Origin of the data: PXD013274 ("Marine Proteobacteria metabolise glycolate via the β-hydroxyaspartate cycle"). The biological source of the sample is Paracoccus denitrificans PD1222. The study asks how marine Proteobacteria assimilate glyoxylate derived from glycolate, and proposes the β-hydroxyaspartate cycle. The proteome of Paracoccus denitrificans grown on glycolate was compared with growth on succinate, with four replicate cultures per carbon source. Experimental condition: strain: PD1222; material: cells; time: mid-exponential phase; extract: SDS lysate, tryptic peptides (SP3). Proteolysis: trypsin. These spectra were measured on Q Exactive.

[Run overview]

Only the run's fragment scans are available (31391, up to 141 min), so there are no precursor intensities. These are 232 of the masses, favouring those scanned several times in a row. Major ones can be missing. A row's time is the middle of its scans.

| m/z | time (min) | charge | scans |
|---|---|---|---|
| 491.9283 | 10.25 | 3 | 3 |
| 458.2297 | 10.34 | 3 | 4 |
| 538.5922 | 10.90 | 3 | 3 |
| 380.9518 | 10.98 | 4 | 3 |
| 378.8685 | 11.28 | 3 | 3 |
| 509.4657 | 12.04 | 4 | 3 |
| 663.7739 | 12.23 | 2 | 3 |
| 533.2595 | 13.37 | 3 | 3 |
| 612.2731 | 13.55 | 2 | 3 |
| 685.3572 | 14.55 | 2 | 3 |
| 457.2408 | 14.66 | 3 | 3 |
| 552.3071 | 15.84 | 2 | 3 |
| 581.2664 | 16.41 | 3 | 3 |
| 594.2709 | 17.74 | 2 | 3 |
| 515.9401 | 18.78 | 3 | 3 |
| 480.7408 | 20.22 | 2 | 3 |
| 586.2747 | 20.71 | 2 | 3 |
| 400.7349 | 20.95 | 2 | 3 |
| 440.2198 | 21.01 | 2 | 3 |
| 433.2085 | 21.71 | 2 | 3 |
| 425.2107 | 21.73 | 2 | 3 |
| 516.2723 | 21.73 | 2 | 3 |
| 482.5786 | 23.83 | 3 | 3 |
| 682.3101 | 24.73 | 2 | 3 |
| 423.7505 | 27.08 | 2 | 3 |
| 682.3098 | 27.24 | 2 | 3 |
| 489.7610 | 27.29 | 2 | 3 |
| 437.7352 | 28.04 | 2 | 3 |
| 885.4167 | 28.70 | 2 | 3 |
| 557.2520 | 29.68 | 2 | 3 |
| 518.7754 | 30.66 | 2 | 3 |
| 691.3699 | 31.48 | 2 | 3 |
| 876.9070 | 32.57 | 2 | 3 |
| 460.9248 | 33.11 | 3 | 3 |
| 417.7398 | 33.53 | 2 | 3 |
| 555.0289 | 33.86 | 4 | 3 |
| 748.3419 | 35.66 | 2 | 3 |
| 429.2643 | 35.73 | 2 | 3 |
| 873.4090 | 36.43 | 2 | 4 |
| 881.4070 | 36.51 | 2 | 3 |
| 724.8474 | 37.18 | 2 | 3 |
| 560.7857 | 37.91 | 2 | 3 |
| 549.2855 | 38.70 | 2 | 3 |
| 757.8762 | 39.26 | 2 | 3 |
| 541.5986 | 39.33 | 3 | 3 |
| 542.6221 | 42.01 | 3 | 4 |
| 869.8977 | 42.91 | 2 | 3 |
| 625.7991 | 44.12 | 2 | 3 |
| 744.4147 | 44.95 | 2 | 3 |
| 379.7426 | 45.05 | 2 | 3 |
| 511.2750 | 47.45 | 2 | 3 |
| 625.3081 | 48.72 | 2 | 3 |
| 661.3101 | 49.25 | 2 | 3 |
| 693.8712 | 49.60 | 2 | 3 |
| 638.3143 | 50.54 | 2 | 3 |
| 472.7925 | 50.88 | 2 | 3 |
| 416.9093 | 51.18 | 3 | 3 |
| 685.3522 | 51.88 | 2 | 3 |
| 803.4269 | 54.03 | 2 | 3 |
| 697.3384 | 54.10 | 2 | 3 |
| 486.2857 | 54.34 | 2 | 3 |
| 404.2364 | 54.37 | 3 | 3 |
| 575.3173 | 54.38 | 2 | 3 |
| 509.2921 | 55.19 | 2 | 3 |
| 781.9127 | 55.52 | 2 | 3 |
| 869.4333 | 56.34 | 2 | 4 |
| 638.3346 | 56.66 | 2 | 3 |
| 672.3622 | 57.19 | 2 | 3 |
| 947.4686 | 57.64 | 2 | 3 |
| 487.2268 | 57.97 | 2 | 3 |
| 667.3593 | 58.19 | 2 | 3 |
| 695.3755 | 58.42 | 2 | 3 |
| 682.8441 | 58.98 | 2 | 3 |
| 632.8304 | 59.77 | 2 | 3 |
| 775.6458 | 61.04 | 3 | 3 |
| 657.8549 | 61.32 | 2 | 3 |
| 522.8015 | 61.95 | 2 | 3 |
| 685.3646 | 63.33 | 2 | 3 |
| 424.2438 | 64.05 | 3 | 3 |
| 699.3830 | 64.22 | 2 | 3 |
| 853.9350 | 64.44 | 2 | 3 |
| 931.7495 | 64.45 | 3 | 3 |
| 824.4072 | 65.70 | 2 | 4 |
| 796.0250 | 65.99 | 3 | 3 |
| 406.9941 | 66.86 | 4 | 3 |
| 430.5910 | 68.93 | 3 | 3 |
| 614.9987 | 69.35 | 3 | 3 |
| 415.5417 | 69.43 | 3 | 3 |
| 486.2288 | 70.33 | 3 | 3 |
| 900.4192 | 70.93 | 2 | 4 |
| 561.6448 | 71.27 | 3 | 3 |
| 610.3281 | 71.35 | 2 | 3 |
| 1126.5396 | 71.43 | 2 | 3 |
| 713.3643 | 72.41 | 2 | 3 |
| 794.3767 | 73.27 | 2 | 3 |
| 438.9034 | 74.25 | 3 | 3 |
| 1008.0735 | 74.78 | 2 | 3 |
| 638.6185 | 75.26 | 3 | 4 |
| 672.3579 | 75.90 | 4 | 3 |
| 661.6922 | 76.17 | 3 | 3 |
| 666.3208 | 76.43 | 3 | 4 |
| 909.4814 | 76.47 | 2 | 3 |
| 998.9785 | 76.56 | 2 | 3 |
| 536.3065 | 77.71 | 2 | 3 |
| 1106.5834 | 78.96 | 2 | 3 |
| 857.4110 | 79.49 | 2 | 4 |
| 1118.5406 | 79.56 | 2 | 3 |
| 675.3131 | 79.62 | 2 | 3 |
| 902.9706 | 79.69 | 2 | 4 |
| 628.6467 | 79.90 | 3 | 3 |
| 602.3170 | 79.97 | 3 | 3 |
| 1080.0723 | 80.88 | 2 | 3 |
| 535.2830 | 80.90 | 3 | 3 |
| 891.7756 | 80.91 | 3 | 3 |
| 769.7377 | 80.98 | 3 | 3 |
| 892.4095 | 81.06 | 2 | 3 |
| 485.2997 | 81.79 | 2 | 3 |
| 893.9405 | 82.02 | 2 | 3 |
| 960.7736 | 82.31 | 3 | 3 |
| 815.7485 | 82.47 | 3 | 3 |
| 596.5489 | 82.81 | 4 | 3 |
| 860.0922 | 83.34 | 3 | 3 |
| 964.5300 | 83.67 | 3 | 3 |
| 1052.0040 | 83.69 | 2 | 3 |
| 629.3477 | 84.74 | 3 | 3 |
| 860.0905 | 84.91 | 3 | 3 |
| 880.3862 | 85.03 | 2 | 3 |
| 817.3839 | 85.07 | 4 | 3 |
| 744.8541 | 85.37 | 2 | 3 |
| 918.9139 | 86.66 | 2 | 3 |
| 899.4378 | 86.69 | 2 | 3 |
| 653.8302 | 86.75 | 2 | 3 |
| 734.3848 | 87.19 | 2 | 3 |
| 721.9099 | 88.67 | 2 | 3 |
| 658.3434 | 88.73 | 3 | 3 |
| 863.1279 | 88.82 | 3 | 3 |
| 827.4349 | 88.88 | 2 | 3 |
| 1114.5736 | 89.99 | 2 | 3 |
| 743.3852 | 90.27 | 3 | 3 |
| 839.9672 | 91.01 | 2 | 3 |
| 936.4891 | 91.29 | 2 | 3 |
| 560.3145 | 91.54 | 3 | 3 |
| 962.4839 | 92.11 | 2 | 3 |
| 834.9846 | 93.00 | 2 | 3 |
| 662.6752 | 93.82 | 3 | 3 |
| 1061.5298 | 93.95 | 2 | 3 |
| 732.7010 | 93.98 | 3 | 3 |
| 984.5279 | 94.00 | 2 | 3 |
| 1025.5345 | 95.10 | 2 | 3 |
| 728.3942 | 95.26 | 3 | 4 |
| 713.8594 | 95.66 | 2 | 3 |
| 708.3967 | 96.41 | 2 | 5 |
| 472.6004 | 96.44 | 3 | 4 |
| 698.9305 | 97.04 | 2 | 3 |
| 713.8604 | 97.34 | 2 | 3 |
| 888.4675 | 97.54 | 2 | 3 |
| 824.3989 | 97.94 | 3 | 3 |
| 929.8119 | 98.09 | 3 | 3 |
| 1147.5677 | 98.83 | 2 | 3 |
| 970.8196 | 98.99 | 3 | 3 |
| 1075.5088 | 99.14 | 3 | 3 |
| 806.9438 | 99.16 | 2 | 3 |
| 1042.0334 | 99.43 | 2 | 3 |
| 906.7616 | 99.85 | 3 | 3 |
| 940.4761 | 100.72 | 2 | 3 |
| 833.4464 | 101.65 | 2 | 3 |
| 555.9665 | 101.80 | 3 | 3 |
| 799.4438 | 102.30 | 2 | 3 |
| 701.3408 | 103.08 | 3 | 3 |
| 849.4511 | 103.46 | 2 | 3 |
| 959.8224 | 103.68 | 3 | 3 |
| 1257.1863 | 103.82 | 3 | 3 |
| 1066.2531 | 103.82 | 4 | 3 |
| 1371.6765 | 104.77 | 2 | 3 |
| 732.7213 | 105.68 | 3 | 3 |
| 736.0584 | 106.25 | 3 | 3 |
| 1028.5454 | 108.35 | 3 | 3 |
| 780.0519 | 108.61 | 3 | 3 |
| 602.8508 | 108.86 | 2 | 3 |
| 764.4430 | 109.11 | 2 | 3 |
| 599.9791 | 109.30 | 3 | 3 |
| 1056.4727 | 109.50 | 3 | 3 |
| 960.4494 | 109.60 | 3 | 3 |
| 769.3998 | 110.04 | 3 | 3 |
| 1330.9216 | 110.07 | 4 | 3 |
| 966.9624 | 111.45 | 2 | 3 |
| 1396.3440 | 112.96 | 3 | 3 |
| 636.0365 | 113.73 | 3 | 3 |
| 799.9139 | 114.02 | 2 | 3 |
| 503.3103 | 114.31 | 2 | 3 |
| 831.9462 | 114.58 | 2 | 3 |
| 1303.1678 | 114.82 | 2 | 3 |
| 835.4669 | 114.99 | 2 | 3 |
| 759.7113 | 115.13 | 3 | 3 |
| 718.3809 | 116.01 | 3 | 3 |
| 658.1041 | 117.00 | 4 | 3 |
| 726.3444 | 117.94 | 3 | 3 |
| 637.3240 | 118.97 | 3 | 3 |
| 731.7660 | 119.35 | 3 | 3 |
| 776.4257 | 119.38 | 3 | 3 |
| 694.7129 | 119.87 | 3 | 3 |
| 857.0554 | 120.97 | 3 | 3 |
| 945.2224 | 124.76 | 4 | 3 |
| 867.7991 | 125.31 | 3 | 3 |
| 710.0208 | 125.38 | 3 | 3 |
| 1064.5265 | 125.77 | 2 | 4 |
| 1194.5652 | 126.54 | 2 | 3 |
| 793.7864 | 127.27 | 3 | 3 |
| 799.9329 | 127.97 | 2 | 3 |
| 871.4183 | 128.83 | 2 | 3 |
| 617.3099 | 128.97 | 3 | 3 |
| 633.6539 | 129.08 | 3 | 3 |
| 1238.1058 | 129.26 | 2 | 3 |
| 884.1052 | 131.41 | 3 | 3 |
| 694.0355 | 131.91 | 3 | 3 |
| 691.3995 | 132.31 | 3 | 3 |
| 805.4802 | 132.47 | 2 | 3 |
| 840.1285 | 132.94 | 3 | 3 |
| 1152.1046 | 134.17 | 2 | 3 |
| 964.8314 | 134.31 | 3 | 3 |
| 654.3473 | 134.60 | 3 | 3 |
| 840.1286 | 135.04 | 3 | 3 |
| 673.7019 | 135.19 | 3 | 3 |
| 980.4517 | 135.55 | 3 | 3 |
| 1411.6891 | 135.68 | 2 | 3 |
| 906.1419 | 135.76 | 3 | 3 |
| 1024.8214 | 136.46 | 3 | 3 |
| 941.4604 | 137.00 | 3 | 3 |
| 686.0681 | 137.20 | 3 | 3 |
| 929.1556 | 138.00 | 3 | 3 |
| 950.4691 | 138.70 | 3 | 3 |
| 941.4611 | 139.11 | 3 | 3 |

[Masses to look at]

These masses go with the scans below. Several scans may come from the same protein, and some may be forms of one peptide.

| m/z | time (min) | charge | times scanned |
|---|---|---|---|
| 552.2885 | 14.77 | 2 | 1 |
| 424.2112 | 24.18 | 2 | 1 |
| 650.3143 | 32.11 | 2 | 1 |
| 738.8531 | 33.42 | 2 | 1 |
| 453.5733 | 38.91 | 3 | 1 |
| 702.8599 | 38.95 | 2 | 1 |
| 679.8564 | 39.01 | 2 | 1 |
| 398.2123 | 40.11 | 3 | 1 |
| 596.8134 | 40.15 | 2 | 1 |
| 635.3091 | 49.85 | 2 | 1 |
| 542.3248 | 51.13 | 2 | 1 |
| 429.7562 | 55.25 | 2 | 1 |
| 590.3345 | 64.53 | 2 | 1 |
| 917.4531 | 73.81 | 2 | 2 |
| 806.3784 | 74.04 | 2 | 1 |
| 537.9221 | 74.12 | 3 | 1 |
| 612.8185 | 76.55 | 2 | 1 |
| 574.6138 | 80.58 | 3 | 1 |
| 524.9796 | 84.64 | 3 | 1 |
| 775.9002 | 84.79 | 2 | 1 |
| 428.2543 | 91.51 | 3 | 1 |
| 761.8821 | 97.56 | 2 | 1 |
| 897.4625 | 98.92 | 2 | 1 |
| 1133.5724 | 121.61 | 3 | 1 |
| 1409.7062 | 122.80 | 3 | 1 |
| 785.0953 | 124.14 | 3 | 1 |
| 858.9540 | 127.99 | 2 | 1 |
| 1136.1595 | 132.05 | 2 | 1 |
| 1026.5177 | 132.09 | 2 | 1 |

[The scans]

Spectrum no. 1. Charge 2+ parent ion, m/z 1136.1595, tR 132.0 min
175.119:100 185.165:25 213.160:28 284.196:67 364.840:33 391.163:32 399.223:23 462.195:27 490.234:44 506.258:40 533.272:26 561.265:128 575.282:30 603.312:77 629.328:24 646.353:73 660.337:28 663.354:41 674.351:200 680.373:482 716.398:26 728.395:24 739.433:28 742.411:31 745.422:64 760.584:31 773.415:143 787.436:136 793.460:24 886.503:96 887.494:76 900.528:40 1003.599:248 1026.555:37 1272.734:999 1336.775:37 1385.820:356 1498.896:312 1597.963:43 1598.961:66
Ion assignments:
| m/z | ion |
|---|---|
| 175.119 | y1 |
| 185.165 | a2 |
| 213.160 | b2 |
| 284.196 | b3 |
| 391.163 | internal AGFD |
| 399.223 | internal DAVI |
| 506.258 | internal PPPVD |
| 603.312 | b6 |
| 646.353 | a7 |
| 663.354 | y6-NH3 |
| 674.351 | b7 |
| 680.373 | y6 |
| 745.422 | a8 |
| 773.415 | b8 |
| 793.460 | y7 |
| 886.503 | b9 |
| 1003.599 | y9 |
| 1272.734 | y12 |
| 1385.820 | y13 |
| 1498.896 | y14 |
| 1597.963 | y15 |
| 1598.961 | y15 isotope |
Best match: LVAGFDAVILPTAPILPPPVDR
Posterior probability: 99%
Source protein: Amidase (Pden_2671, A1B5G4)

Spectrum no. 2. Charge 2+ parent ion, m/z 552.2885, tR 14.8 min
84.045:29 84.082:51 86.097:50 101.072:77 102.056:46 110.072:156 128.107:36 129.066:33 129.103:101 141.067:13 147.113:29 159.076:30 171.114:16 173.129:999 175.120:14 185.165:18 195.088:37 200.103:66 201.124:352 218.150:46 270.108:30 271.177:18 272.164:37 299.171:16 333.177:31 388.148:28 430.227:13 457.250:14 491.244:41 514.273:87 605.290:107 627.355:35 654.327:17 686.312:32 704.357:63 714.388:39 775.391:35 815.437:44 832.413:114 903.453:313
Ion assignments:
| m/z | ion |
|---|---|
| 84.082 | immonium K-NH3 |
| 101.072 | internal AG-CO |
| 129.066 | internal AG |
| 129.103 | y1-H2O |
| 141.067 | internal SA-H2O |
| 147.113 | y1 |
| 159.076 | internal SA |
| 171.114 | internal VA |
| 173.129 | a2 |
| 200.103 | internal AGA |
| 201.124 | b2 |
| 218.150 | y2 |
| 272.164 | b3 |
| 299.171 | internal VAGA |
| 333.177 | y3 |
| 388.148 | internal NSAD |
| 491.244 | y5 |
| 605.290 | y6 |
| 704.357 | y7 |
| 775.391 | y8 |
| 832.413 | y9 |
| 903.453 | y10 |
Best match: TVAGAVNSADAK
Posterior probability: 99%
Source protein: Alpha/beta hydrolase (Pden_0478, A1AZ96)

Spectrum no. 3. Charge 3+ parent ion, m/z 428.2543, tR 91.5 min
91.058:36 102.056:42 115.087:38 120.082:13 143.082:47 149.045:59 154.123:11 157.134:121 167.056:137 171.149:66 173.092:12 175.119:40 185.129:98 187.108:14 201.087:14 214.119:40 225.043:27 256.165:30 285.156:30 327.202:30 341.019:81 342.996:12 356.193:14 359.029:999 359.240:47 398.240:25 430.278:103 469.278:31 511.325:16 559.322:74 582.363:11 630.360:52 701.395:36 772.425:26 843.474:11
Ion assignments:
| m/z | ion |
|---|---|
| 102.056 | immonium E |
| 157.134 | a2 |
| 175.119 | y1 |
| 185.129 | b2 |
| 214.119 | internal AAA |
| 256.165 | internal LAA |
| 285.156 | internal AAAA |
| 327.202 | internal LAAA |
| 359.240 | y3 |
| 430.278 | y4 |
| 511.325 | b6 |
| 559.322 | y5 |
| 582.363 | b7 |
| 630.360 | y6 |
| 701.395 | y7 |
| 772.425 | y8 |
| 843.474 | y9 |
Best match: ALLAAAAAAEAALR
Posterior probability: 99%
Source protein: Amidase (Pden_2671, A1B5G4)

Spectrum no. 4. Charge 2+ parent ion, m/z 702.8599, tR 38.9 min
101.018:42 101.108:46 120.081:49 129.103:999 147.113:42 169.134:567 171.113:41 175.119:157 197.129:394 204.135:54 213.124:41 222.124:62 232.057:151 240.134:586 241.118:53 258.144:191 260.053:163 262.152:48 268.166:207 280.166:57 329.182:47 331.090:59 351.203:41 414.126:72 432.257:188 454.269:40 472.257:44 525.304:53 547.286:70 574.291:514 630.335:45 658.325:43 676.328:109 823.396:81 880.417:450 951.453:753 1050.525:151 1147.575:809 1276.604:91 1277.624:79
Ion assignments:
| m/z | ion |
|---|---|
| 101.108 | a1 |
| 120.081 | immonium F |
| 169.134 | internal PV-CO |
| 171.113 | internal VA |
| 175.119 | y1 |
| 197.129 | internal PV |
| 240.134 | b2-H2O |
| 241.118 | b2-NH3 |
| 258.144 | b2 |
| 262.152 | y2 |
| 268.166 | internal PVA |
| 432.257 | y4 |
| 454.269 | b4 |
| 472.257 | internal PVAGF |
| 525.304 | b5 |
| 547.286 | y5 |
| 574.291 | y11²⁺ |
| 676.328 | y6 |
| 823.396 | y7 |
| 880.417 | y8 |
| 951.453 | y9 |
| 1050.525 | y10 |
| 1147.575 | y11 |
Best match: KEPVAGFEDAVSR
Posterior probability: 99%
Source protein: Amidase (Pden_2671, A1B5G4)

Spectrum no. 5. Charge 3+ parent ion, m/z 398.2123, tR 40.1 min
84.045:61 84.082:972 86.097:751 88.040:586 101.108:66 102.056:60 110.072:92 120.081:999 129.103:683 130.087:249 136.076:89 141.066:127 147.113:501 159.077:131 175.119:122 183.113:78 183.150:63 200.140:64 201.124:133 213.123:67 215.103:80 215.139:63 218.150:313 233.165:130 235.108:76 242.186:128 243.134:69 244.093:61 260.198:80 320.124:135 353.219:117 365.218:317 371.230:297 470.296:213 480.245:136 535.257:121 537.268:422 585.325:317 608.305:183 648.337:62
Ion assignments:
| m/z | ion |
|---|---|
| 84.045 | immonium E-H2O |
| 84.082 | immonium K-NH3 |
| 86.097 | immonium L/I |
| 88.040 | immonium D |
| 101.108 | a1 |
| 102.056 | immonium E |
| 120.081 | immonium F |
| 129.103 | y1-H2O |
| 130.087 | y1-NH3 |
| 147.113 | y1 |
| 183.113 | y3²⁺ |
| 200.140 | y2-H2O |
| 201.124 | y2-NH3 |
| 215.103 | internal VD |
| 215.139 | internal LE-CO |
| 218.150 | y2 |
| 242.186 | b2 |
| 243.134 | internal LE |
| 244.093 | internal DAG |
| 320.124 | internal GDF |
| 353.219 | b3-H2O |
| 365.218 | y3 |
| 371.230 | b3 |
| 470.296 | b4 |
| 480.245 | y4 |
| 537.268 | y5 |
| 585.325 | b5 |
| 608.305 | y6 |
Best match: KLEVDAGDFAK
Posterior probability: 99%
Source protein: Beta sliding clamp (Pden_2834, A1B5X4)

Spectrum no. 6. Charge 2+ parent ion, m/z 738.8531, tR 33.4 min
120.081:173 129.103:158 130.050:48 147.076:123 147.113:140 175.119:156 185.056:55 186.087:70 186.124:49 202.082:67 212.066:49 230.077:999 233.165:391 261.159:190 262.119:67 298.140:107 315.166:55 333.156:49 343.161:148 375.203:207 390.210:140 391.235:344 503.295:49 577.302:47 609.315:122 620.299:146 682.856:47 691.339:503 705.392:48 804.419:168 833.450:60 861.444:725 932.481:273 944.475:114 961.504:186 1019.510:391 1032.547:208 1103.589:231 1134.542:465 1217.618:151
Ion assignments:
| m/z | ion |
|---|---|
| 175.119 | y1 |
| 202.082 | a2 |
| 212.066 | b2-H2O |
| 230.077 | b2 |
| 315.166 | a3 |
| 343.161 | b3 |
| 390.210 | y4 |
| 620.299 | y6 |
| 691.339 | y7 |
| 804.419 | y8 |
| 861.444 | y9 |
| 932.481 | y10 |
| 1019.510 | y11 |
| 1134.542 | y12 |
Best match: DNIDSAGIATEAGSR
Posterior probability: 99%
Source protein: Amidase (Pden_2671, A1B5G4)
Probable co-eluting peptide: IFNAAQQEGKPFK, charge 2, m/z 739.39; its peaks: y1 147.113, b2 261.159, b3 375.203, y3 391.235, y6 705.392, y7 833.450, y8 961.504, y9 1032.547, y10 1103.589

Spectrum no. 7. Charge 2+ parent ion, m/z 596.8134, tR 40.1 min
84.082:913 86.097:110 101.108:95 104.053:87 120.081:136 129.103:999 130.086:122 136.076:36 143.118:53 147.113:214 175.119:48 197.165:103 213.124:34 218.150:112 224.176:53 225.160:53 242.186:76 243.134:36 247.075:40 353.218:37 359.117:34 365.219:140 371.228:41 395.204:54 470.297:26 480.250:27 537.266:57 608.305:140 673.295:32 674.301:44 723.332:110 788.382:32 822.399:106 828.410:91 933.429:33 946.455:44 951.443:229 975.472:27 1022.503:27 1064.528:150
Same neutral mass as scan 5, in a different charge state and at about the same time. The peaks in common include that scan's b3, b4, y1, y2, y3, y4, y5 and y6.
Ion assignments:
| m/z | ion |
|---|---|
| 84.082 | immonium K-NH3 |
| 86.097 | immonium L/I |
| 101.108 | a1 |
| 120.081 | immonium F |
| 129.103 | y1-H2O |
| 130.086 | y1-NH3 |
| 147.113 | y1 |
| 218.150 | y2 |
| 224.176 | b2-H2O |
| 225.160 | b2-NH3 |
| 242.186 | b2 |
| 243.134 | internal LE |
| 353.218 | b3-H2O |
| 359.117 | internal DAGD |
| 365.219 | y3 |
| 371.228 | b3 |
| 470.297 | b4 |
| 480.250 | y4 |
| 537.266 | y5 |
| 608.305 | y6 |
| 723.332 | y7 |
| 822.399 | y8 |
| 828.410 | b8 |
| 933.429 | y9-H2O |
| 951.443 | y9 |
| 975.472 | b9 |
| 1064.528 | y10 |
Best match: KLEVDAGDFAK
Posterior probability: 99%
Source protein: Beta sliding clamp (Pden_2834, A1B5X4)

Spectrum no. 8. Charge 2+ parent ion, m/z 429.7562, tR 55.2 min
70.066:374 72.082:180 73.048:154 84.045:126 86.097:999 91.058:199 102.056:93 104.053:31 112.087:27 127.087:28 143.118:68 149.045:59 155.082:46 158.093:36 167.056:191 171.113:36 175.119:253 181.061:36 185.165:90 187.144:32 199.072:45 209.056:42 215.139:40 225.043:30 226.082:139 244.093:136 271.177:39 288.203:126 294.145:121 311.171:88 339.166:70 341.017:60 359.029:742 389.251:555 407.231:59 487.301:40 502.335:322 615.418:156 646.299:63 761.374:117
Ion assignments:
| m/z | ion |
|---|---|
| 84.045 | immonium E-H2O |
| 86.097 | immonium L/I |
| 102.056 | a1 |
| 112.087 | immonium R-NH3 |
| 158.093 | y1-NH3 |
| 175.119 | y1 |
| 187.144 | internal LT-CO |
| 215.139 | internal LT |
| 226.082 | b2-H2O |
| 244.093 | b2 |
| 271.177 | y2-NH3 |
| 288.203 | y2 |
| 339.166 | b3-H2O |
| 389.251 | y3 |
| 502.335 | y4 |
| 615.418 | y5 |
Best match: ENLLTLR
Posterior probability: 99%
Source protein: Amidase (Pden_2671, A1B5G4)

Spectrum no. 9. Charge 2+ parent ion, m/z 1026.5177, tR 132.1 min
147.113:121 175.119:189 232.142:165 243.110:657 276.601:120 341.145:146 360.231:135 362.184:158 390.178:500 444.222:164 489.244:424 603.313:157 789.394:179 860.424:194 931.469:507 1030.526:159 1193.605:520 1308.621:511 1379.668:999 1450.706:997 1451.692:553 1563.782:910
Ion assignments:
| m/z | ion |
|---|---|
| 175.119 | y1 |
| 232.142 | y2 |
| 243.110 | b3 |
| 360.231 | internal FVL |
| 362.184 | a4 |
| 390.178 | b4 |
| 489.244 | b5 |
| 603.313 | y5 |
| 789.394 | y6 |
| 860.424 | y7 |
| 931.469 | y8 |
| 1030.526 | y9 |
| 1193.605 | y10 |
| 1308.621 | y11 |
| 1379.668 | y12 |
| 1450.706 | y13 |
| 1563.782 | y14 |
Best match: GGQFVLAADYVAAWEELGR
Posterior probability: 99%
Source protein: Amidase (Pden_2671, A1B5G4)

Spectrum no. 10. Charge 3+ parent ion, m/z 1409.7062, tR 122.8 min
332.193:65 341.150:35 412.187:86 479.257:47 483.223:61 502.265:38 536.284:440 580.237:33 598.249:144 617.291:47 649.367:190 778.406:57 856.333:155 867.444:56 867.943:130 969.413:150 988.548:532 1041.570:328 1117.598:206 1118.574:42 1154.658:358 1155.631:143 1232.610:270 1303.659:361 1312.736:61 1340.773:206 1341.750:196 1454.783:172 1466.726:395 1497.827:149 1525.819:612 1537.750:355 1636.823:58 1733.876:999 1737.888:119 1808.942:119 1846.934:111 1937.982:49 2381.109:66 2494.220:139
Ion assignments:
| m/z | ion |
|---|---|
| 332.193 | y3 |
| 479.257 | y4 |
| 483.223 | internal PDAGAA |
| 502.265 | internal PVAYA |
| 536.284 | y5 |
| 617.291 | internal PVAYAD |
| 649.367 | y6 |
| 778.406 | y7 |
| 867.444 | y16²⁺ |
| 988.548 | y9 |
| 1041.570 | b9 |
| 1117.598 | y10 |
| 1154.658 | b10 |
| 1232.610 | y11 |
| 1303.659 | y12 |
| 1454.783 | b13 |
| 1466.726 | y13 |
| 1497.827 | a14 |
| 1525.819 | b14 |
| 1537.750 | y14 |
| 1636.823 | y15 |
| 1733.876 | y16 |
| 1737.888 | b16 |
| 1808.942 | b17 |
| 1846.934 | y17 |
| 2381.109 | b23 |
| 2494.220 | b24 |
Best match: LSLDEDRLVLSVNAPDAGAADEELPVAYADEPLEIGFNAK
Posterior probability: 99%
Source protein: Beta sliding clamp (Pden_2834, A1B5X4)

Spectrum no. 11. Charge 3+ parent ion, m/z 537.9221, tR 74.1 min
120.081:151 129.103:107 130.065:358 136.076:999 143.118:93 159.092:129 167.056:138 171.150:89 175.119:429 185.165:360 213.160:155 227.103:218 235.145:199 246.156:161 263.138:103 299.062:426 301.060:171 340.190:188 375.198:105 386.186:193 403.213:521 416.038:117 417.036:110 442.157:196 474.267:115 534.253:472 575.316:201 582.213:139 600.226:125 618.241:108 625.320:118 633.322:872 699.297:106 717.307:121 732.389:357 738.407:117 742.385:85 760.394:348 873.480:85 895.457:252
Ion assignments:
| m/z | ion |
|---|---|
| 136.076 | immonium Y |
| 175.119 | y1 |
| 235.145 | internal VY-CO |
| 263.138 | internal VY |
| 386.186 | y3-NH3 |
| 403.213 | y3 |
| 442.157 | b5-H2O |
| 534.253 | y4 |
| 600.226 | b7-H2O |
| 618.241 | b7 |
| 633.322 | y5 |
| 699.297 | b8-H2O |
| 717.307 | b8 |
| 732.389 | y6 |
| 895.457 | y7 |
Best match: EGGDTSAVYVVMPMR
Posterior probability: 99%
Source protein: Beta sliding clamp (Pden_2834, A1B5X4)
Probable co-eluting peptide: VLADPELIGQTVEAR, charge 3, m/z 537.63; its peaks: b2 213.160, y2 246.156, y3 375.198, y4 474.267, y5 575.316, b6 625.320, b7 738.407, y7 760.394, y8 873.480

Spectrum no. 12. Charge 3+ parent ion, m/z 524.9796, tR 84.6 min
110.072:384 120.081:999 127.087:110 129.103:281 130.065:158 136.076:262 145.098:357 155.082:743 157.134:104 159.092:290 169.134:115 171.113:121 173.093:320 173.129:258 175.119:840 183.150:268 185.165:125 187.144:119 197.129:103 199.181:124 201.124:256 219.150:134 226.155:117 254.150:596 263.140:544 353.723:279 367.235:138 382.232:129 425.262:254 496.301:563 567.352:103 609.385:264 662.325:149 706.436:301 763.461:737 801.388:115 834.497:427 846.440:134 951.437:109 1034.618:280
Ion assignments:
| m/z | ion |
|---|---|
| 110.072 | immonium H |
| 145.098 | a2 |
| 155.082 | b2-H2O |
| 173.093 | b2 |
| 173.129 | internal IS-CO |
| 175.119 | y1 |
| 201.124 | internal IS |
| 254.150 | internal PGV |
| 353.723 | y6²⁺ |
| 367.235 | internal PGVI |
| 382.232 | y7²⁺ |
| 425.262 | y3 |
| 496.301 | y4 |
| 567.352 | internal PGVISL |
| 609.385 | y5 |
| 706.436 | y6 |
| 763.461 | y7 |
| 834.497 | y8 |
| 1034.618 | y10 |
Best match: ATPGVISLAGPIAHLR
Posterior probability: 99%
Source protein: Uncharacterized protein (Pden_4371, A1BA91)

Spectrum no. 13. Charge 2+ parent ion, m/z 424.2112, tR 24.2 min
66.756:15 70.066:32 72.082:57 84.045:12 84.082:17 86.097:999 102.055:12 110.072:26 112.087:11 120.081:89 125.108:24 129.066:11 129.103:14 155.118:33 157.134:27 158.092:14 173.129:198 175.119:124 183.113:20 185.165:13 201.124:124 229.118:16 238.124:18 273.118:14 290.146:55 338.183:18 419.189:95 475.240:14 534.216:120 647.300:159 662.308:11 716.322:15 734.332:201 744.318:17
Ion assignments:
| m/z | ion |
|---|---|
| 84.045 | immonium E-H2O |
| 86.097 | immonium L/I |
| 102.055 | immonium E |
| 112.087 | immonium R-NH3 |
| 158.092 | y1-NH3 |
| 173.129 | a2 |
| 175.119 | y1 |
| 183.113 | b2-H2O |
| 201.124 | b2 |
| 229.118 | internal LD |
| 273.118 | y2-NH3 |
| 290.146 | y2 |
| 419.189 | y3 |
| 534.216 | y4 |
| 647.300 | y5 |
| 716.322 | y6-H2O |
| 734.332 | y6 |
Best match: LSLDEDR
Posterior probability: 99%
Source protein: Beta sliding clamp (Pden_2834, A1B5X4)

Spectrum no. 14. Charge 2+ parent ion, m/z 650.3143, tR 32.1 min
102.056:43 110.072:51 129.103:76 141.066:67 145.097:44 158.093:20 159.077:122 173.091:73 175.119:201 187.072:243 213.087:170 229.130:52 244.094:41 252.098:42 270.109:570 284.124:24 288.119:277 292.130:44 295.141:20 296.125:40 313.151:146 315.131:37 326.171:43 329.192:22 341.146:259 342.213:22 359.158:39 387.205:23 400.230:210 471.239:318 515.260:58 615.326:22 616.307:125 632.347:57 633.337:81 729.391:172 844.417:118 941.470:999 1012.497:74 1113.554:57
Ion assignments:
| m/z | ion |
|---|---|
| 102.056 | immonium E |
| 145.097 | internal TA-CO |
| 158.093 | y1-NH3 |
| 159.077 | a2 |
| 173.091 | internal TA |
| 175.119 | y1 |
| 187.072 | b2 |
| 213.087 | internal PD |
| 244.094 | internal DAG |
| 270.109 | b3-H2O |
| 284.124 | internal APD |
| 288.119 | b3 |
| 326.171 | internal PDL |
| 329.192 | y3 |
| 341.146 | b4-H2O |
| 359.158 | b4 |
| 400.230 | y4 |
| 471.239 | y9²⁺ |
| 515.260 | y5 |
| 616.307 | y6 |
| 729.391 | y7 |
| 844.417 | y8 |
| 941.470 | y9 |
| 1012.497 | y10 |
| 1113.554 | y11 |
Best match: GETAPDLTDAGPR
Posterior probability: 99%
Source protein: Amidase (Pden_2671, A1B5G4)

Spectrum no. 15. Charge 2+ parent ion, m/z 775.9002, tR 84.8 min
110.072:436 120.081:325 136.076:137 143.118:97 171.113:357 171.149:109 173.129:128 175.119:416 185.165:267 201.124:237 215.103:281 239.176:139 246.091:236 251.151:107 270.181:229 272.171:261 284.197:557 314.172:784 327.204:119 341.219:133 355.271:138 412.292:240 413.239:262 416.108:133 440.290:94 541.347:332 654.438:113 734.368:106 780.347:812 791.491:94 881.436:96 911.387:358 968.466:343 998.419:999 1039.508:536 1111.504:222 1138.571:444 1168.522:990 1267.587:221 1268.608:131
Ion assignments:
| m/z | ion |
|---|---|
| 136.076 | immonium Y |
| 143.118 | a2 |
| 171.113 | b2 |
| 173.129 | internal LS-CO |
| 175.119 | y1 |
| 201.124 | internal LS |
| 246.091 | internal MGG |
| 270.181 | internal GIV |
| 272.171 | y2 |
| 284.197 | b3 |
| 327.204 | internal GIVG |
| 412.292 | a5 |
| 440.290 | b5 |
| 780.347 | y7 |
| 911.387 | y8 |
| 998.419 | y9 |
| 1111.504 | y10 |
| 1168.522 | y11 |
| 1267.587 | y12 |
Best match: IGIVGLSMGGYC[Carbamidomethyl]APR
Posterior probability: 90%
Source protein: Alpha/beta hydrolase (Pden_0478, A1AZ96)

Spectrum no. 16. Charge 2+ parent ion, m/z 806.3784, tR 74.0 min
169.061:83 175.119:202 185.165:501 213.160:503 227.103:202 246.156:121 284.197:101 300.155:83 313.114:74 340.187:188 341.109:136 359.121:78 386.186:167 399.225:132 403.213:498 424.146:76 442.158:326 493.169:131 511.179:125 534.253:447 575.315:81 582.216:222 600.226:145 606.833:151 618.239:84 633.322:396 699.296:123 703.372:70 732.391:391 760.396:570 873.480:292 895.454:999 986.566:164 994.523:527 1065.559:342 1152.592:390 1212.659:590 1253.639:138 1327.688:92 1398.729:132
Same neutral mass as scan 11, at another charge and at about the same time. The peaks in common include that scan's b7, y1, y3, y4, y5, y6 and y7.
Ion assignments:
| m/z | ion |
|---|---|
| 169.061 | b2-H2O |
| 175.119 | y1 |
| 341.109 | b4-H2O |
| 359.121 | b4 |
| 386.186 | y3-NH3 |
| 403.213 | y3 |
| 442.158 | b5-H2O |
| 534.253 | y4 |
| 600.226 | b7-H2O |
| 618.239 | b7 |
| 633.322 | y5 |
| 699.296 | b8-H2O |
| 732.391 | y6 |
| 895.454 | y7 |
| 994.523 | y8 |
| 1065.559 | y9 |
| 1152.592 | y10 |
| 1253.639 | y11 |
Best match: EGGDTSAVYVVMPMR
Posterior probability: 99%
Source protein: Beta sliding clamp (Pden_2834, A1B5X4)

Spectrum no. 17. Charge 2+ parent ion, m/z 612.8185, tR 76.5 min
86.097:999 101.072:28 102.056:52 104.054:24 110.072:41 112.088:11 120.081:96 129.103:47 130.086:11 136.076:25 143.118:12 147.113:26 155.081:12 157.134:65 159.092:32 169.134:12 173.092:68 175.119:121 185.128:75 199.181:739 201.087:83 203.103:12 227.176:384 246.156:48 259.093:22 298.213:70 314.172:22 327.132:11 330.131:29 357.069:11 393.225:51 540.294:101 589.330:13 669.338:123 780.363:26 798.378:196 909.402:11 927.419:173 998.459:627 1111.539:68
Ion assignments:
| m/z | ion |
|---|---|
| 86.097 | immonium L/I |
| 102.056 | immonium E |
| 112.088 | immonium R-NH3 |
| 120.081 | immonium F |
| 157.134 | internal LA-CO |
| 173.092 | internal AE-CO |
| 175.119 | y1 |
| 185.128 | internal LA |
| 199.181 | a2 |
| 201.087 | internal AE |
| 227.176 | b2 |
| 246.156 | y2 |
| 259.093 | internal EE |
| 298.213 | b3 |
| 314.172 | internal LAE |
| 330.131 | internal AEE |
| 393.225 | y3 |
| 540.294 | y4 |
| 669.338 | y5 |
| 780.363 | y6-H2O |
| 798.378 | y6 |
| 927.419 | y7 |
| 998.459 | y8 |
| 1111.539 | y9 |
Best match: LLAEEEFFAR
Posterior probability: 99%
Source protein: Amidase (Pden_2671, A1B5G4)

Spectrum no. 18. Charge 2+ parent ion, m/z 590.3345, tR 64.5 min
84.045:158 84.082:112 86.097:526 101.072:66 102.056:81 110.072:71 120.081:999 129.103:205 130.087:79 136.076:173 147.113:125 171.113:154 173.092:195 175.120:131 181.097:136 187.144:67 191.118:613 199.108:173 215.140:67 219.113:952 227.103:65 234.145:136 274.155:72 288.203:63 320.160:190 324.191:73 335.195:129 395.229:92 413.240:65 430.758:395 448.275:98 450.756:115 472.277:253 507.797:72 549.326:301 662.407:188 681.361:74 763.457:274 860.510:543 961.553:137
Ion assignments:
| m/z | ion |
|---|---|
| 84.082 | immonium K-NH3 |
| 86.097 | immonium L/I |
| 120.081 | immonium F |
| 129.103 | y1-H2O |
| 130.087 | y1-NH3 |
| 147.113 | y1 |
| 171.113 | internal TP-CO |
| 173.092 | internal AT |
| 181.097 | internal TP-H2O |
| 187.144 | internal TI-CO |
| 191.118 | a2 |
| 199.108 | internal TP |
| 215.140 | internal TI |
| 219.113 | b2 |
| 234.145 | y2 |
| 320.160 | b3 |
| 335.195 | y3 |
| 413.240 | internal TPTI |
| 430.758 | y8²⁺ |
| 448.275 | y4 |
| 472.277 | y9-H2O²⁺ |
| 507.797 | y10-H2O²⁺ |
| 549.326 | y5 |
| 662.407 | y6 |
| 763.457 | y7 |
| 860.510 | y8 |
| 961.553 | y9 |
Best match: FATPTITLTSK
Posterior probability: 99%
Source protein: Beta sliding clamp (Pden_2834, A1B5X4)

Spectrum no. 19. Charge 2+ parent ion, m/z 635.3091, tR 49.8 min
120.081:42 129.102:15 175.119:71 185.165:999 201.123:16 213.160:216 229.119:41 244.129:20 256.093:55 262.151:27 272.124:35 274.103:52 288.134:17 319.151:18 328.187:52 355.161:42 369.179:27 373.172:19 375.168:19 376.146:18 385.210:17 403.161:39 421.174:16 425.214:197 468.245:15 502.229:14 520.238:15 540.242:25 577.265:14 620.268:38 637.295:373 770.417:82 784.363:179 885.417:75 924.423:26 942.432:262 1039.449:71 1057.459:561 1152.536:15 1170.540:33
Ion assignments:
| m/z | ion |
|---|---|
| 120.081 | immonium F |
| 175.119 | y1 |
| 185.165 | a2 |
| 201.123 | internal ID-CO |
| 213.160 | b2 |
| 229.119 | internal ID |
| 256.093 | internal DGT-H2O |
| 262.151 | y2 |
| 274.103 | internal DGT |
| 319.151 | y5²⁺ |
| 328.187 | b3 |
| 385.210 | b4 |
| 421.174 | internal DGTF |
| 425.214 | y3 |
| 468.245 | b5-H2O |
| 540.242 | y4 |
| 577.265 | y10-NH3²⁺ |
| 620.268 | y5-NH3 |
| 637.295 | y5 |
| 784.363 | y6 |
| 885.417 | y7 |
| 924.423 | y8-H2O |
| 942.432 | y8 |
| 1039.449 | y9-H2O |
| 1057.459 | y9 |
| 1152.536 | y10-H2O |
| 1170.540 | y10 |
Best match: VIDGTFPDYSR
Posterior probability: 99%
Source protein: Beta sliding clamp (Pden_2834, A1B5X4)

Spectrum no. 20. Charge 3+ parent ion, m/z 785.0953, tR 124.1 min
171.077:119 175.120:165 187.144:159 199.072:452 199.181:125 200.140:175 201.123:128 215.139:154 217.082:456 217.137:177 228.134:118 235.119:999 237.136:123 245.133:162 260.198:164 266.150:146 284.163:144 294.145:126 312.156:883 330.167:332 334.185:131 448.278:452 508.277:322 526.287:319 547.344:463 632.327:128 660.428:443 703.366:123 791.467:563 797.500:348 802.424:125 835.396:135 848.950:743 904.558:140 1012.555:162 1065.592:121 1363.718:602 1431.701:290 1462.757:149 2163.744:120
Ion assignments:
| m/z | ion |
|---|---|
| 187.144 | internal LT-CO |
| 199.072 | b2-H2O |
| 201.123 | internal SI |
| 215.139 | internal LT |
| 217.082 | b2 |
| 217.137 | internal LM-CO |
| 235.119 | internal PH |
| 237.136 | internal HV |
| 245.133 | internal LM |
| 260.198 | y2 |
| 312.156 | b3-H2O |
| 330.167 | b3 |
| 334.185 | internal PHV |
| 448.278 | y4 |
| 526.287 | b5-H2O |
| 547.344 | y5 |
| 632.327 | b12²⁺ |
| 660.428 | y6 |
| 791.467 | y7 |
| 848.950 | y16²⁺ |
| 904.558 | y8 |
| 1012.555 | y19²⁺ |
| 1363.718 | y13 |
| 1431.701 | b14-H2O |
| 1462.757 | y14 |
Best match: ESILTLPHVADSDALMLVSTIK
Posterior probability: 99%
Source protein: Transcriptional regulator, AsnC family (Pden_1759, A1B2W2)

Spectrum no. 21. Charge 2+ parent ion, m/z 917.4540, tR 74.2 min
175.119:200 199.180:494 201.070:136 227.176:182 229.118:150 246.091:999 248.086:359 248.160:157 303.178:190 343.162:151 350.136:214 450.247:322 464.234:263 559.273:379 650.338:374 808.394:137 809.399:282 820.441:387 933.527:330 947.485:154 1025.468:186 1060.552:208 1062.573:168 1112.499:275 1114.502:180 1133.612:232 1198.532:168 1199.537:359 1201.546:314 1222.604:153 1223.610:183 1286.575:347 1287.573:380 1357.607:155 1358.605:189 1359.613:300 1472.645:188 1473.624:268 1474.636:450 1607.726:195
Ion assignments:
| m/z | ion |
|---|---|
| 199.180 | a2 |
| 227.176 | b2 |
| 248.160 | y2 |
| 464.234 | y4 |
| 650.338 | y6 |
| 820.441 | y8 |
| 933.527 | y9 |
| 1062.573 | y10 |
| 1133.612 | y11 |
| 1607.726 | y15 |
Best match: LLDDDEAEIAVSVSETK
Posterior probability: 99%
Source protein: Beta sliding clamp (Pden_2834, A1B5X4)

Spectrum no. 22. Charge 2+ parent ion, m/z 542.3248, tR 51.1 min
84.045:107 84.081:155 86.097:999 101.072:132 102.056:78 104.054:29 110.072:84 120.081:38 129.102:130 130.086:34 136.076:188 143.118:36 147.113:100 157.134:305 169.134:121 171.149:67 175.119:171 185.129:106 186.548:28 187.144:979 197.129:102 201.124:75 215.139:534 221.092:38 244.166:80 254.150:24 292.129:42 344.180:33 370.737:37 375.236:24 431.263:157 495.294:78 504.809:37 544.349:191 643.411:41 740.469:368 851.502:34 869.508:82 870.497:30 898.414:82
Ion assignments:
| m/z | ion |
|---|---|
| 84.045 | immonium E-H2O |
| 84.081 | immonium K-NH3 |
| 86.097 | immonium L/I |
| 101.072 | immonium Q |
| 102.056 | immonium E |
| 129.102 | y1-H2O |
| 130.086 | y1-NH3 |
| 147.113 | y1 |
| 187.144 | a2 |
| 197.129 | b2-H2O |
| 215.139 | b2 |
| 344.180 | b3 |
| 370.737 | y7²⁺ |
| 431.263 | y4 |
| 495.294 | internal PVIGQ |
| 544.349 | y5 |
| 643.411 | y6 |
| 740.469 | y7 |
| 851.502 | y8-H2O |
| 869.508 | y8 |
Best match: TLEPVIGQVK
Posterior probability: 99%
Source protein: Alpha/beta hydrolase (Pden_0478, A1AZ96)

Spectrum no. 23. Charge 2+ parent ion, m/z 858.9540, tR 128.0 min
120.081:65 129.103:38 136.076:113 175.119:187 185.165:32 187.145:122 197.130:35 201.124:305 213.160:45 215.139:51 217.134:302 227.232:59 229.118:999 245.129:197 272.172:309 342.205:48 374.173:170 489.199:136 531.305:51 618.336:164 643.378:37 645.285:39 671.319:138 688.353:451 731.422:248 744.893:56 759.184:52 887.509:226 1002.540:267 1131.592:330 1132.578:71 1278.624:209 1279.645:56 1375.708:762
Ion assignments:
| m/z | ion |
|---|---|
| 120.081 | immonium F |
| 175.119 | y1 |
| 185.165 | internal VL-CO |
| 201.124 | a2 |
| 213.160 | internal VL |
| 217.134 | internal PF-CO |
| 229.118 | b2 |
| 245.129 | internal PF |
| 342.205 | b3 |
| 374.173 | internal PFE |
| 489.199 | internal PFED |
| 531.305 | y4 |
| 618.336 | y5 |
| 645.285 | internal PFEDGV |
| 688.353 | y12²⁺ |
| 731.422 | y6 |
| 744.893 | y13²⁺ |
| 887.509 | y8 |
| 1002.540 | y9 |
| 1131.592 | y10 |
| 1375.708 | y12 |
Best match: VEIPFEDGVLSGWLR
Posterior probability: 99%
Source protein: Alpha/beta hydrolase (Pden_0478, A1AZ96)

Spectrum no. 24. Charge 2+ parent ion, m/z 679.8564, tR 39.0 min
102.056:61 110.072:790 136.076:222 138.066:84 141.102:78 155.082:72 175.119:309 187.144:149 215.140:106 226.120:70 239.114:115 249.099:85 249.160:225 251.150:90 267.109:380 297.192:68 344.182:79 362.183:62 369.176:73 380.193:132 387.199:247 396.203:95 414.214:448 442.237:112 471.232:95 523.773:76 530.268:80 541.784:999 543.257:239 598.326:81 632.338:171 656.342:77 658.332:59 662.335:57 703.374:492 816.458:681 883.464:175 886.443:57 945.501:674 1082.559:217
Ion assignments:
| m/z | ion |
|---|---|
| 102.056 | immonium E |
| 110.072 | immonium H |
| 136.076 | immonium Y |
| 175.119 | y1 |
| 239.114 | internal HE-CO |
| 249.099 | internal HE-H2O |
| 249.160 | a2 |
| 251.150 | internal LH |
| 267.109 | internal HE |
| 362.183 | internal LHE-H2O |
| 380.193 | internal LHE |
| 396.203 | b3-H2O |
| 414.214 | b3 |
| 541.784 | y9²⁺ |
| 543.257 | b4 |
| 598.326 | y10²⁺ |
| 632.338 | y5 |
| 656.342 | b5 |
| 703.374 | y6 |
| 816.458 | y7 |
| 945.501 | y8 |
| 1082.559 | y9 |
Best match: YLHEIASQIER
Posterior probability: 99%
Source protein: Beta sliding clamp (Pden_2834, A1B5X4)

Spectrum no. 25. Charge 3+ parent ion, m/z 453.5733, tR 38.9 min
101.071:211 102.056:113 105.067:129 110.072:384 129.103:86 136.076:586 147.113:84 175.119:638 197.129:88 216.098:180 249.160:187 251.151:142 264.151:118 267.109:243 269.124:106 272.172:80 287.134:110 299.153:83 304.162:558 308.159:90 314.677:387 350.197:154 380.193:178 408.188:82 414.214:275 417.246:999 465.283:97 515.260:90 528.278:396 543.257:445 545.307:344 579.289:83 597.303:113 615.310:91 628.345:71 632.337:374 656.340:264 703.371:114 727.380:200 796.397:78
The same neutral mass as scan 24, in a different charge state and at about the same time. Recurring here: that scan's b3, b4, b5, y1, y5 and y6.
Ion assignments:
| m/z | ion |
|---|---|
| 101.071 | immonium Q |
| 102.056 | immonium E |
| 110.072 | immonium H |
| 136.076 | immonium Y |
| 175.119 | y1 |
| 216.098 | internal SQ |
| 249.160 | a2 |
| 251.151 | internal LH |
| 264.151 | y4-H2O²⁺ |
| 267.109 | internal HE |
| 287.134 | y2-NH3 |
| 304.162 | y2 |
| 308.159 | y5-NH3²⁺ |
| 380.193 | internal LHE |
| 414.214 | b3 |
| 417.246 | y3 |
| 515.260 | a4 |
| 528.278 | b9²⁺ |
| 543.257 | b4 |
| 545.307 | y4 |
| 615.310 | y5-NH3 |
| 628.345 | a5 |
| 632.337 | y5 |
| 656.340 | b5 |
| 703.371 | y6 |
| 727.380 | b6 |
| 796.397 | b7-H2O |
Best match: YLHEIASQIER
Posterior probability: 99%
Source protein: Beta sliding clamp (Pden_2834, A1B5X4)

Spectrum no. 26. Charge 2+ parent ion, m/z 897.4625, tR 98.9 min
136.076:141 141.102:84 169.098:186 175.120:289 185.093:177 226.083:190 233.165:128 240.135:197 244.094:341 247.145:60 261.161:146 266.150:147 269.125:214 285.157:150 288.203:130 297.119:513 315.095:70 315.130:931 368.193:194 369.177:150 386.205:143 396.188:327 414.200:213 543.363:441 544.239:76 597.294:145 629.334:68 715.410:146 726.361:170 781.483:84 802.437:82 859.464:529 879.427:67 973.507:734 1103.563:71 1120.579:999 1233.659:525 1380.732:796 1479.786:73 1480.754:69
Ion assignments:
| m/z | ion |
|---|---|
| 175.120 | y1 |
| 226.083 | b2-H2O |
| 233.165 | internal FL-CO |
| 244.094 | b2 |
| 247.145 | internal VF |
| 261.161 | internal FL |
| 285.157 | internal NAV |
| 288.203 | y2 |
| 297.119 | b3-H2O |
| 315.130 | b3 |
| 386.205 | a4 |
| 396.188 | b4-H2O |
| 414.200 | b4 |
| 543.363 | y5 |
| 544.239 | b5-NH3 |
| 715.410 | y7 |
| 802.437 | y8 |
| 859.464 | y9 |
| 973.507 | y10 |
| 1103.563 | y11-NH3 |
| 1120.579 | y11 |
| 1233.659 | y12 |
| 1380.732 | y13 |
| 1479.786 | y14 |
Best match: ENAVFLFNGSGDAALIR
Posterior probability: 99%
Source protein: Beta sliding clamp (Pden_2834, A1B5X4)

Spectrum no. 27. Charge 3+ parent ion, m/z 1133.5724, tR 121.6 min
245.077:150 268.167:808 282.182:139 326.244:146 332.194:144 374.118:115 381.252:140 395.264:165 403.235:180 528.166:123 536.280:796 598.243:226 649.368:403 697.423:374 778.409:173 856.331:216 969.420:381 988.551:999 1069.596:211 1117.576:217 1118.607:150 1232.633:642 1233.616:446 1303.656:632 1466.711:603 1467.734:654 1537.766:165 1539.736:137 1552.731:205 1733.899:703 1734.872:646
Relative to scan 10, this peptide measures about 828.40 Da lighter. Recurring here: that scan's y7, y9, y10, y11, y12, y13, y14 and y16. Shifted by that mass: that scan's b14 to 697.423 (b7 here), b23 to 1552.731 (b16 here).
Ion assignments:
| m/z | ion |
|---|---|
| 245.077 | internal DE |
| 268.167 | internal PVA |
| 326.244 | b3 |
| 332.194 | y3 |
| 374.118 | internal DEE |
| 381.252 | internal LPVA |
| 395.264 | b4-H2O |
| 536.280 | y5 |
| 649.368 | y6 |
| 697.423 | b7 |
| 778.409 | y7 |
| 988.551 | y9 |
| 1117.576 | y10 |
| 1232.633 | y11 |
| 1303.656 | y12 |
| 1466.711 | y13 |
| 1537.766 | y14 |
| 1552.731 | b16 |
| 1733.899 | y16 |
Best match: LVLSVNAPDAGAADEELPVAYADEPLEIGFNAK
Posterior probability: 90%
Source protein: Beta sliding clamp (Pden_2834, A1B5X4)

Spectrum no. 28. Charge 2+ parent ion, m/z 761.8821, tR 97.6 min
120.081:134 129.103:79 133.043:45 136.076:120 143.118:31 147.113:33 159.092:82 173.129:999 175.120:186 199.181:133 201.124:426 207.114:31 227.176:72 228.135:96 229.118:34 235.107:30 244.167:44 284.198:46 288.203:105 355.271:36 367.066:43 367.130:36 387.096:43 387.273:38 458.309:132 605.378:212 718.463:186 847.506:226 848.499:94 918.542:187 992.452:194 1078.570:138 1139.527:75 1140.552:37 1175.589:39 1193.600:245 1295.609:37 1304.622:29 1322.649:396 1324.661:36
Ion assignments:
| m/z | ion |
|---|---|
| 120.081 | immonium F |
| 133.043 | immonium C(cam) |
| 173.129 | a2 |
| 175.120 | y1 |
| 201.124 | b2 |
| 229.118 | internal VE |
| 284.198 | internal AVL |
| 288.203 | y2 |
| 387.273 | y3 |
| 458.309 | y4 |
| 605.378 | y5 |
| 718.463 | y6 |
| 847.506 | y7 |
| 918.542 | y8 |
| 1078.570 | y9 |
| 1175.589 | y10-H2O |
| 1193.600 | y10 |
| 1304.622 | y11-H2O |
| 1322.649 | y11 |
Best match: TVEDC[Carbamidomethyl]AELFAVLR
Posterior probability: 99%
Source protein: Amidase (Pden_2671, A1B5G4)

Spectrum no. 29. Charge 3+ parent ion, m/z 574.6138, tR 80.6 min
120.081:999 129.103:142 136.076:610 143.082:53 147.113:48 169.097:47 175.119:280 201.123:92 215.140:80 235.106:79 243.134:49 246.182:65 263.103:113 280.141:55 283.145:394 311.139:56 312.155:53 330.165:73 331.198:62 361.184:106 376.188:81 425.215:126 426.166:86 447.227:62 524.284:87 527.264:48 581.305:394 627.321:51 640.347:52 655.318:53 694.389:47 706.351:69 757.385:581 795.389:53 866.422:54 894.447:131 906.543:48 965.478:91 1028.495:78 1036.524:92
Ion assignments:
| m/z | ion |
|---|---|
| 120.081 | immonium F |
| 136.076 | immonium Y |
| 143.082 | internal AA |
| 169.097 | internal PA |
| 175.119 | y1 |
| 235.106 | internal DF-CO |
| 263.103 | internal DF |
| 280.141 | internal AAH |
| 283.145 | a2 |
| 311.139 | b2 |
| 361.184 | y3 |
| 376.188 | internal DFL |
| 426.166 | b3 |
| 447.227 | internal DFLA |
| 706.351 | y13²⁺ |
| 757.385 | y7 |
| 894.447 | y8 |
| 965.478 | y9 |
| 1036.524 | y10 |
Best match: FYDFLAAHPAIDADR
Posterior probability: 99%
Source protein: Alpha/beta hydrolase (Pden_0478, A1AZ96)
Probable co-eluting peptide: IEFHLATTDLGVSYR, charge 3, m/z 574.64; its peaks: b2 243.134, y3 425.215, y4 524.284, b4 527.264, y5 581.305, b5 640.347, y6 694.389

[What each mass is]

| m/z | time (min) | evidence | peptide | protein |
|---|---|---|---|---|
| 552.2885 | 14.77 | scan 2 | TVAGAVNSADAK | Alpha/beta hydrolase (A1AZ96) |
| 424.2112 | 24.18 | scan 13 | LSLDEDR | Beta sliding clamp (A1B5X4) |
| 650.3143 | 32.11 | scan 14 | GETAPDLTDAGPR | Amidase (A1B5G4) |
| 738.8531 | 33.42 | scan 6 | DNIDSAGIATEAGSR | Amidase (A1B5G4) |
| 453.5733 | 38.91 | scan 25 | YLHEIASQIER | Beta sliding clamp (A1B5X4) |
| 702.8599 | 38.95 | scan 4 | KEPVAGFEDAVSR | Amidase (A1B5G4) |
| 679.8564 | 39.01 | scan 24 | YLHEIASQIER | Beta sliding clamp (A1B5X4) |
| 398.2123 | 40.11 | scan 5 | KLEVDAGDFAK | Beta sliding clamp (A1B5X4) |
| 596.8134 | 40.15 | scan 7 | KLEVDAGDFAK | Beta sliding clamp (A1B5X4) |
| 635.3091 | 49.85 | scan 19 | VIDGTFPDYSR | Beta sliding clamp (A1B5X4) |
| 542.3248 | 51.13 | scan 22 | TLEPVIGQVK | Alpha/beta hydrolase (A1AZ96) |
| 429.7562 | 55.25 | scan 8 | ENLLTLR | Amidase (A1B5G4) |
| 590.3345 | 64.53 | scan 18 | FATPTITLTSK | Beta sliding clamp (A1B5X4) |
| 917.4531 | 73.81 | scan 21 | LLDDDEAEIAVSVSETK | Beta sliding clamp (A1B5X4) |
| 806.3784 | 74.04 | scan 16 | EGGDTSAVYVVMPMR | Beta sliding clamp (A1B5X4) |
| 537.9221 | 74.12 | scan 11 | EGGDTSAVYVVMPMR | Beta sliding clamp (A1B5X4) |
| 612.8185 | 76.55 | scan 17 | LLAEEEFFAR | Amidase (A1B5G4) |
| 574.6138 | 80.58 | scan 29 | FYDFLAAHPAIDADR | Alpha/beta hydrolase (A1AZ96) |
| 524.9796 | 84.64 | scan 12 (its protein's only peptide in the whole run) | ATPGVISLAGPIAHLR | Uncharacterized protein (A1BA91) (rests on one peptide) |
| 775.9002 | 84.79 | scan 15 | IGIVGLSMGGYC[Carbamidomethyl]APR | Alpha/beta hydrolase (A1AZ96) |
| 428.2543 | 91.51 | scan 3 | ALLAAAAAAEAALR | Amidase (A1B5G4) |
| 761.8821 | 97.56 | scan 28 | TVEDC[Carbamidomethyl]AELFAVLR | Amidase (A1B5G4) |
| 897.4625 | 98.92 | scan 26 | ENAVFLFNGSGDAALIR | Beta sliding clamp (A1B5X4) |
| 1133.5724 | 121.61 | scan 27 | LVLSVNAPDAGAADEELPVAYADEPLEIGFNAK | Beta sliding clamp (A1B5X4) |
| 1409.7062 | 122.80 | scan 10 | LSLDEDRLVLSVNAPDAGAADEELPVAYADEPLEIGFNAK | Beta sliding clamp (A1B5X4) |
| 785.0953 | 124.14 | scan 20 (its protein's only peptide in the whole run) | ESILTLPHVADSDALMLVSTIK | Transcriptional regulator, AsnC family (A1B2W2) (rests on one peptide) |
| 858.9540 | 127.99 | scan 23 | VEIPFEDGVLSGWLR | Alpha/beta hydrolase (A1AZ96) |
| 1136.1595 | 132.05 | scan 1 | LVAGFDAVILPTAPILPPPVDR | Amidase (A1B5G4) |
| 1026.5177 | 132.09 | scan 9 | GGQFVLAADYVAAWEELGR | Amidase (A1B5G4) |

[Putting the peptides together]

- Scans 1, 3, 4, 6, 8, 9, 14, 17 and 28: 9 peptides of Amidase (Pden_2671, A1B5G4). These scans cover residues 80-94, 219-244, 261-273, 329-347, 355-393 and 428-441 of its 441 residues.
- Scans 2, 15, 22, 23 and 29: 5 peptides of Alpha/beta hydrolase (Pden_0478, A1AZ96). These scans cover residues 128-142, 211-240, 307-316 and 338-349 of its 388 residues.
- Scans 5, 7, 10, 11, 13, 16, 18, 19, 21, 24, 25, 26 and 27: 10 peptides of Beta sliding clamp (Pden_2834, A1B5X4). These scans cover residues 212-228, 231-252, 261-271 and 289-371 of its 372 residues.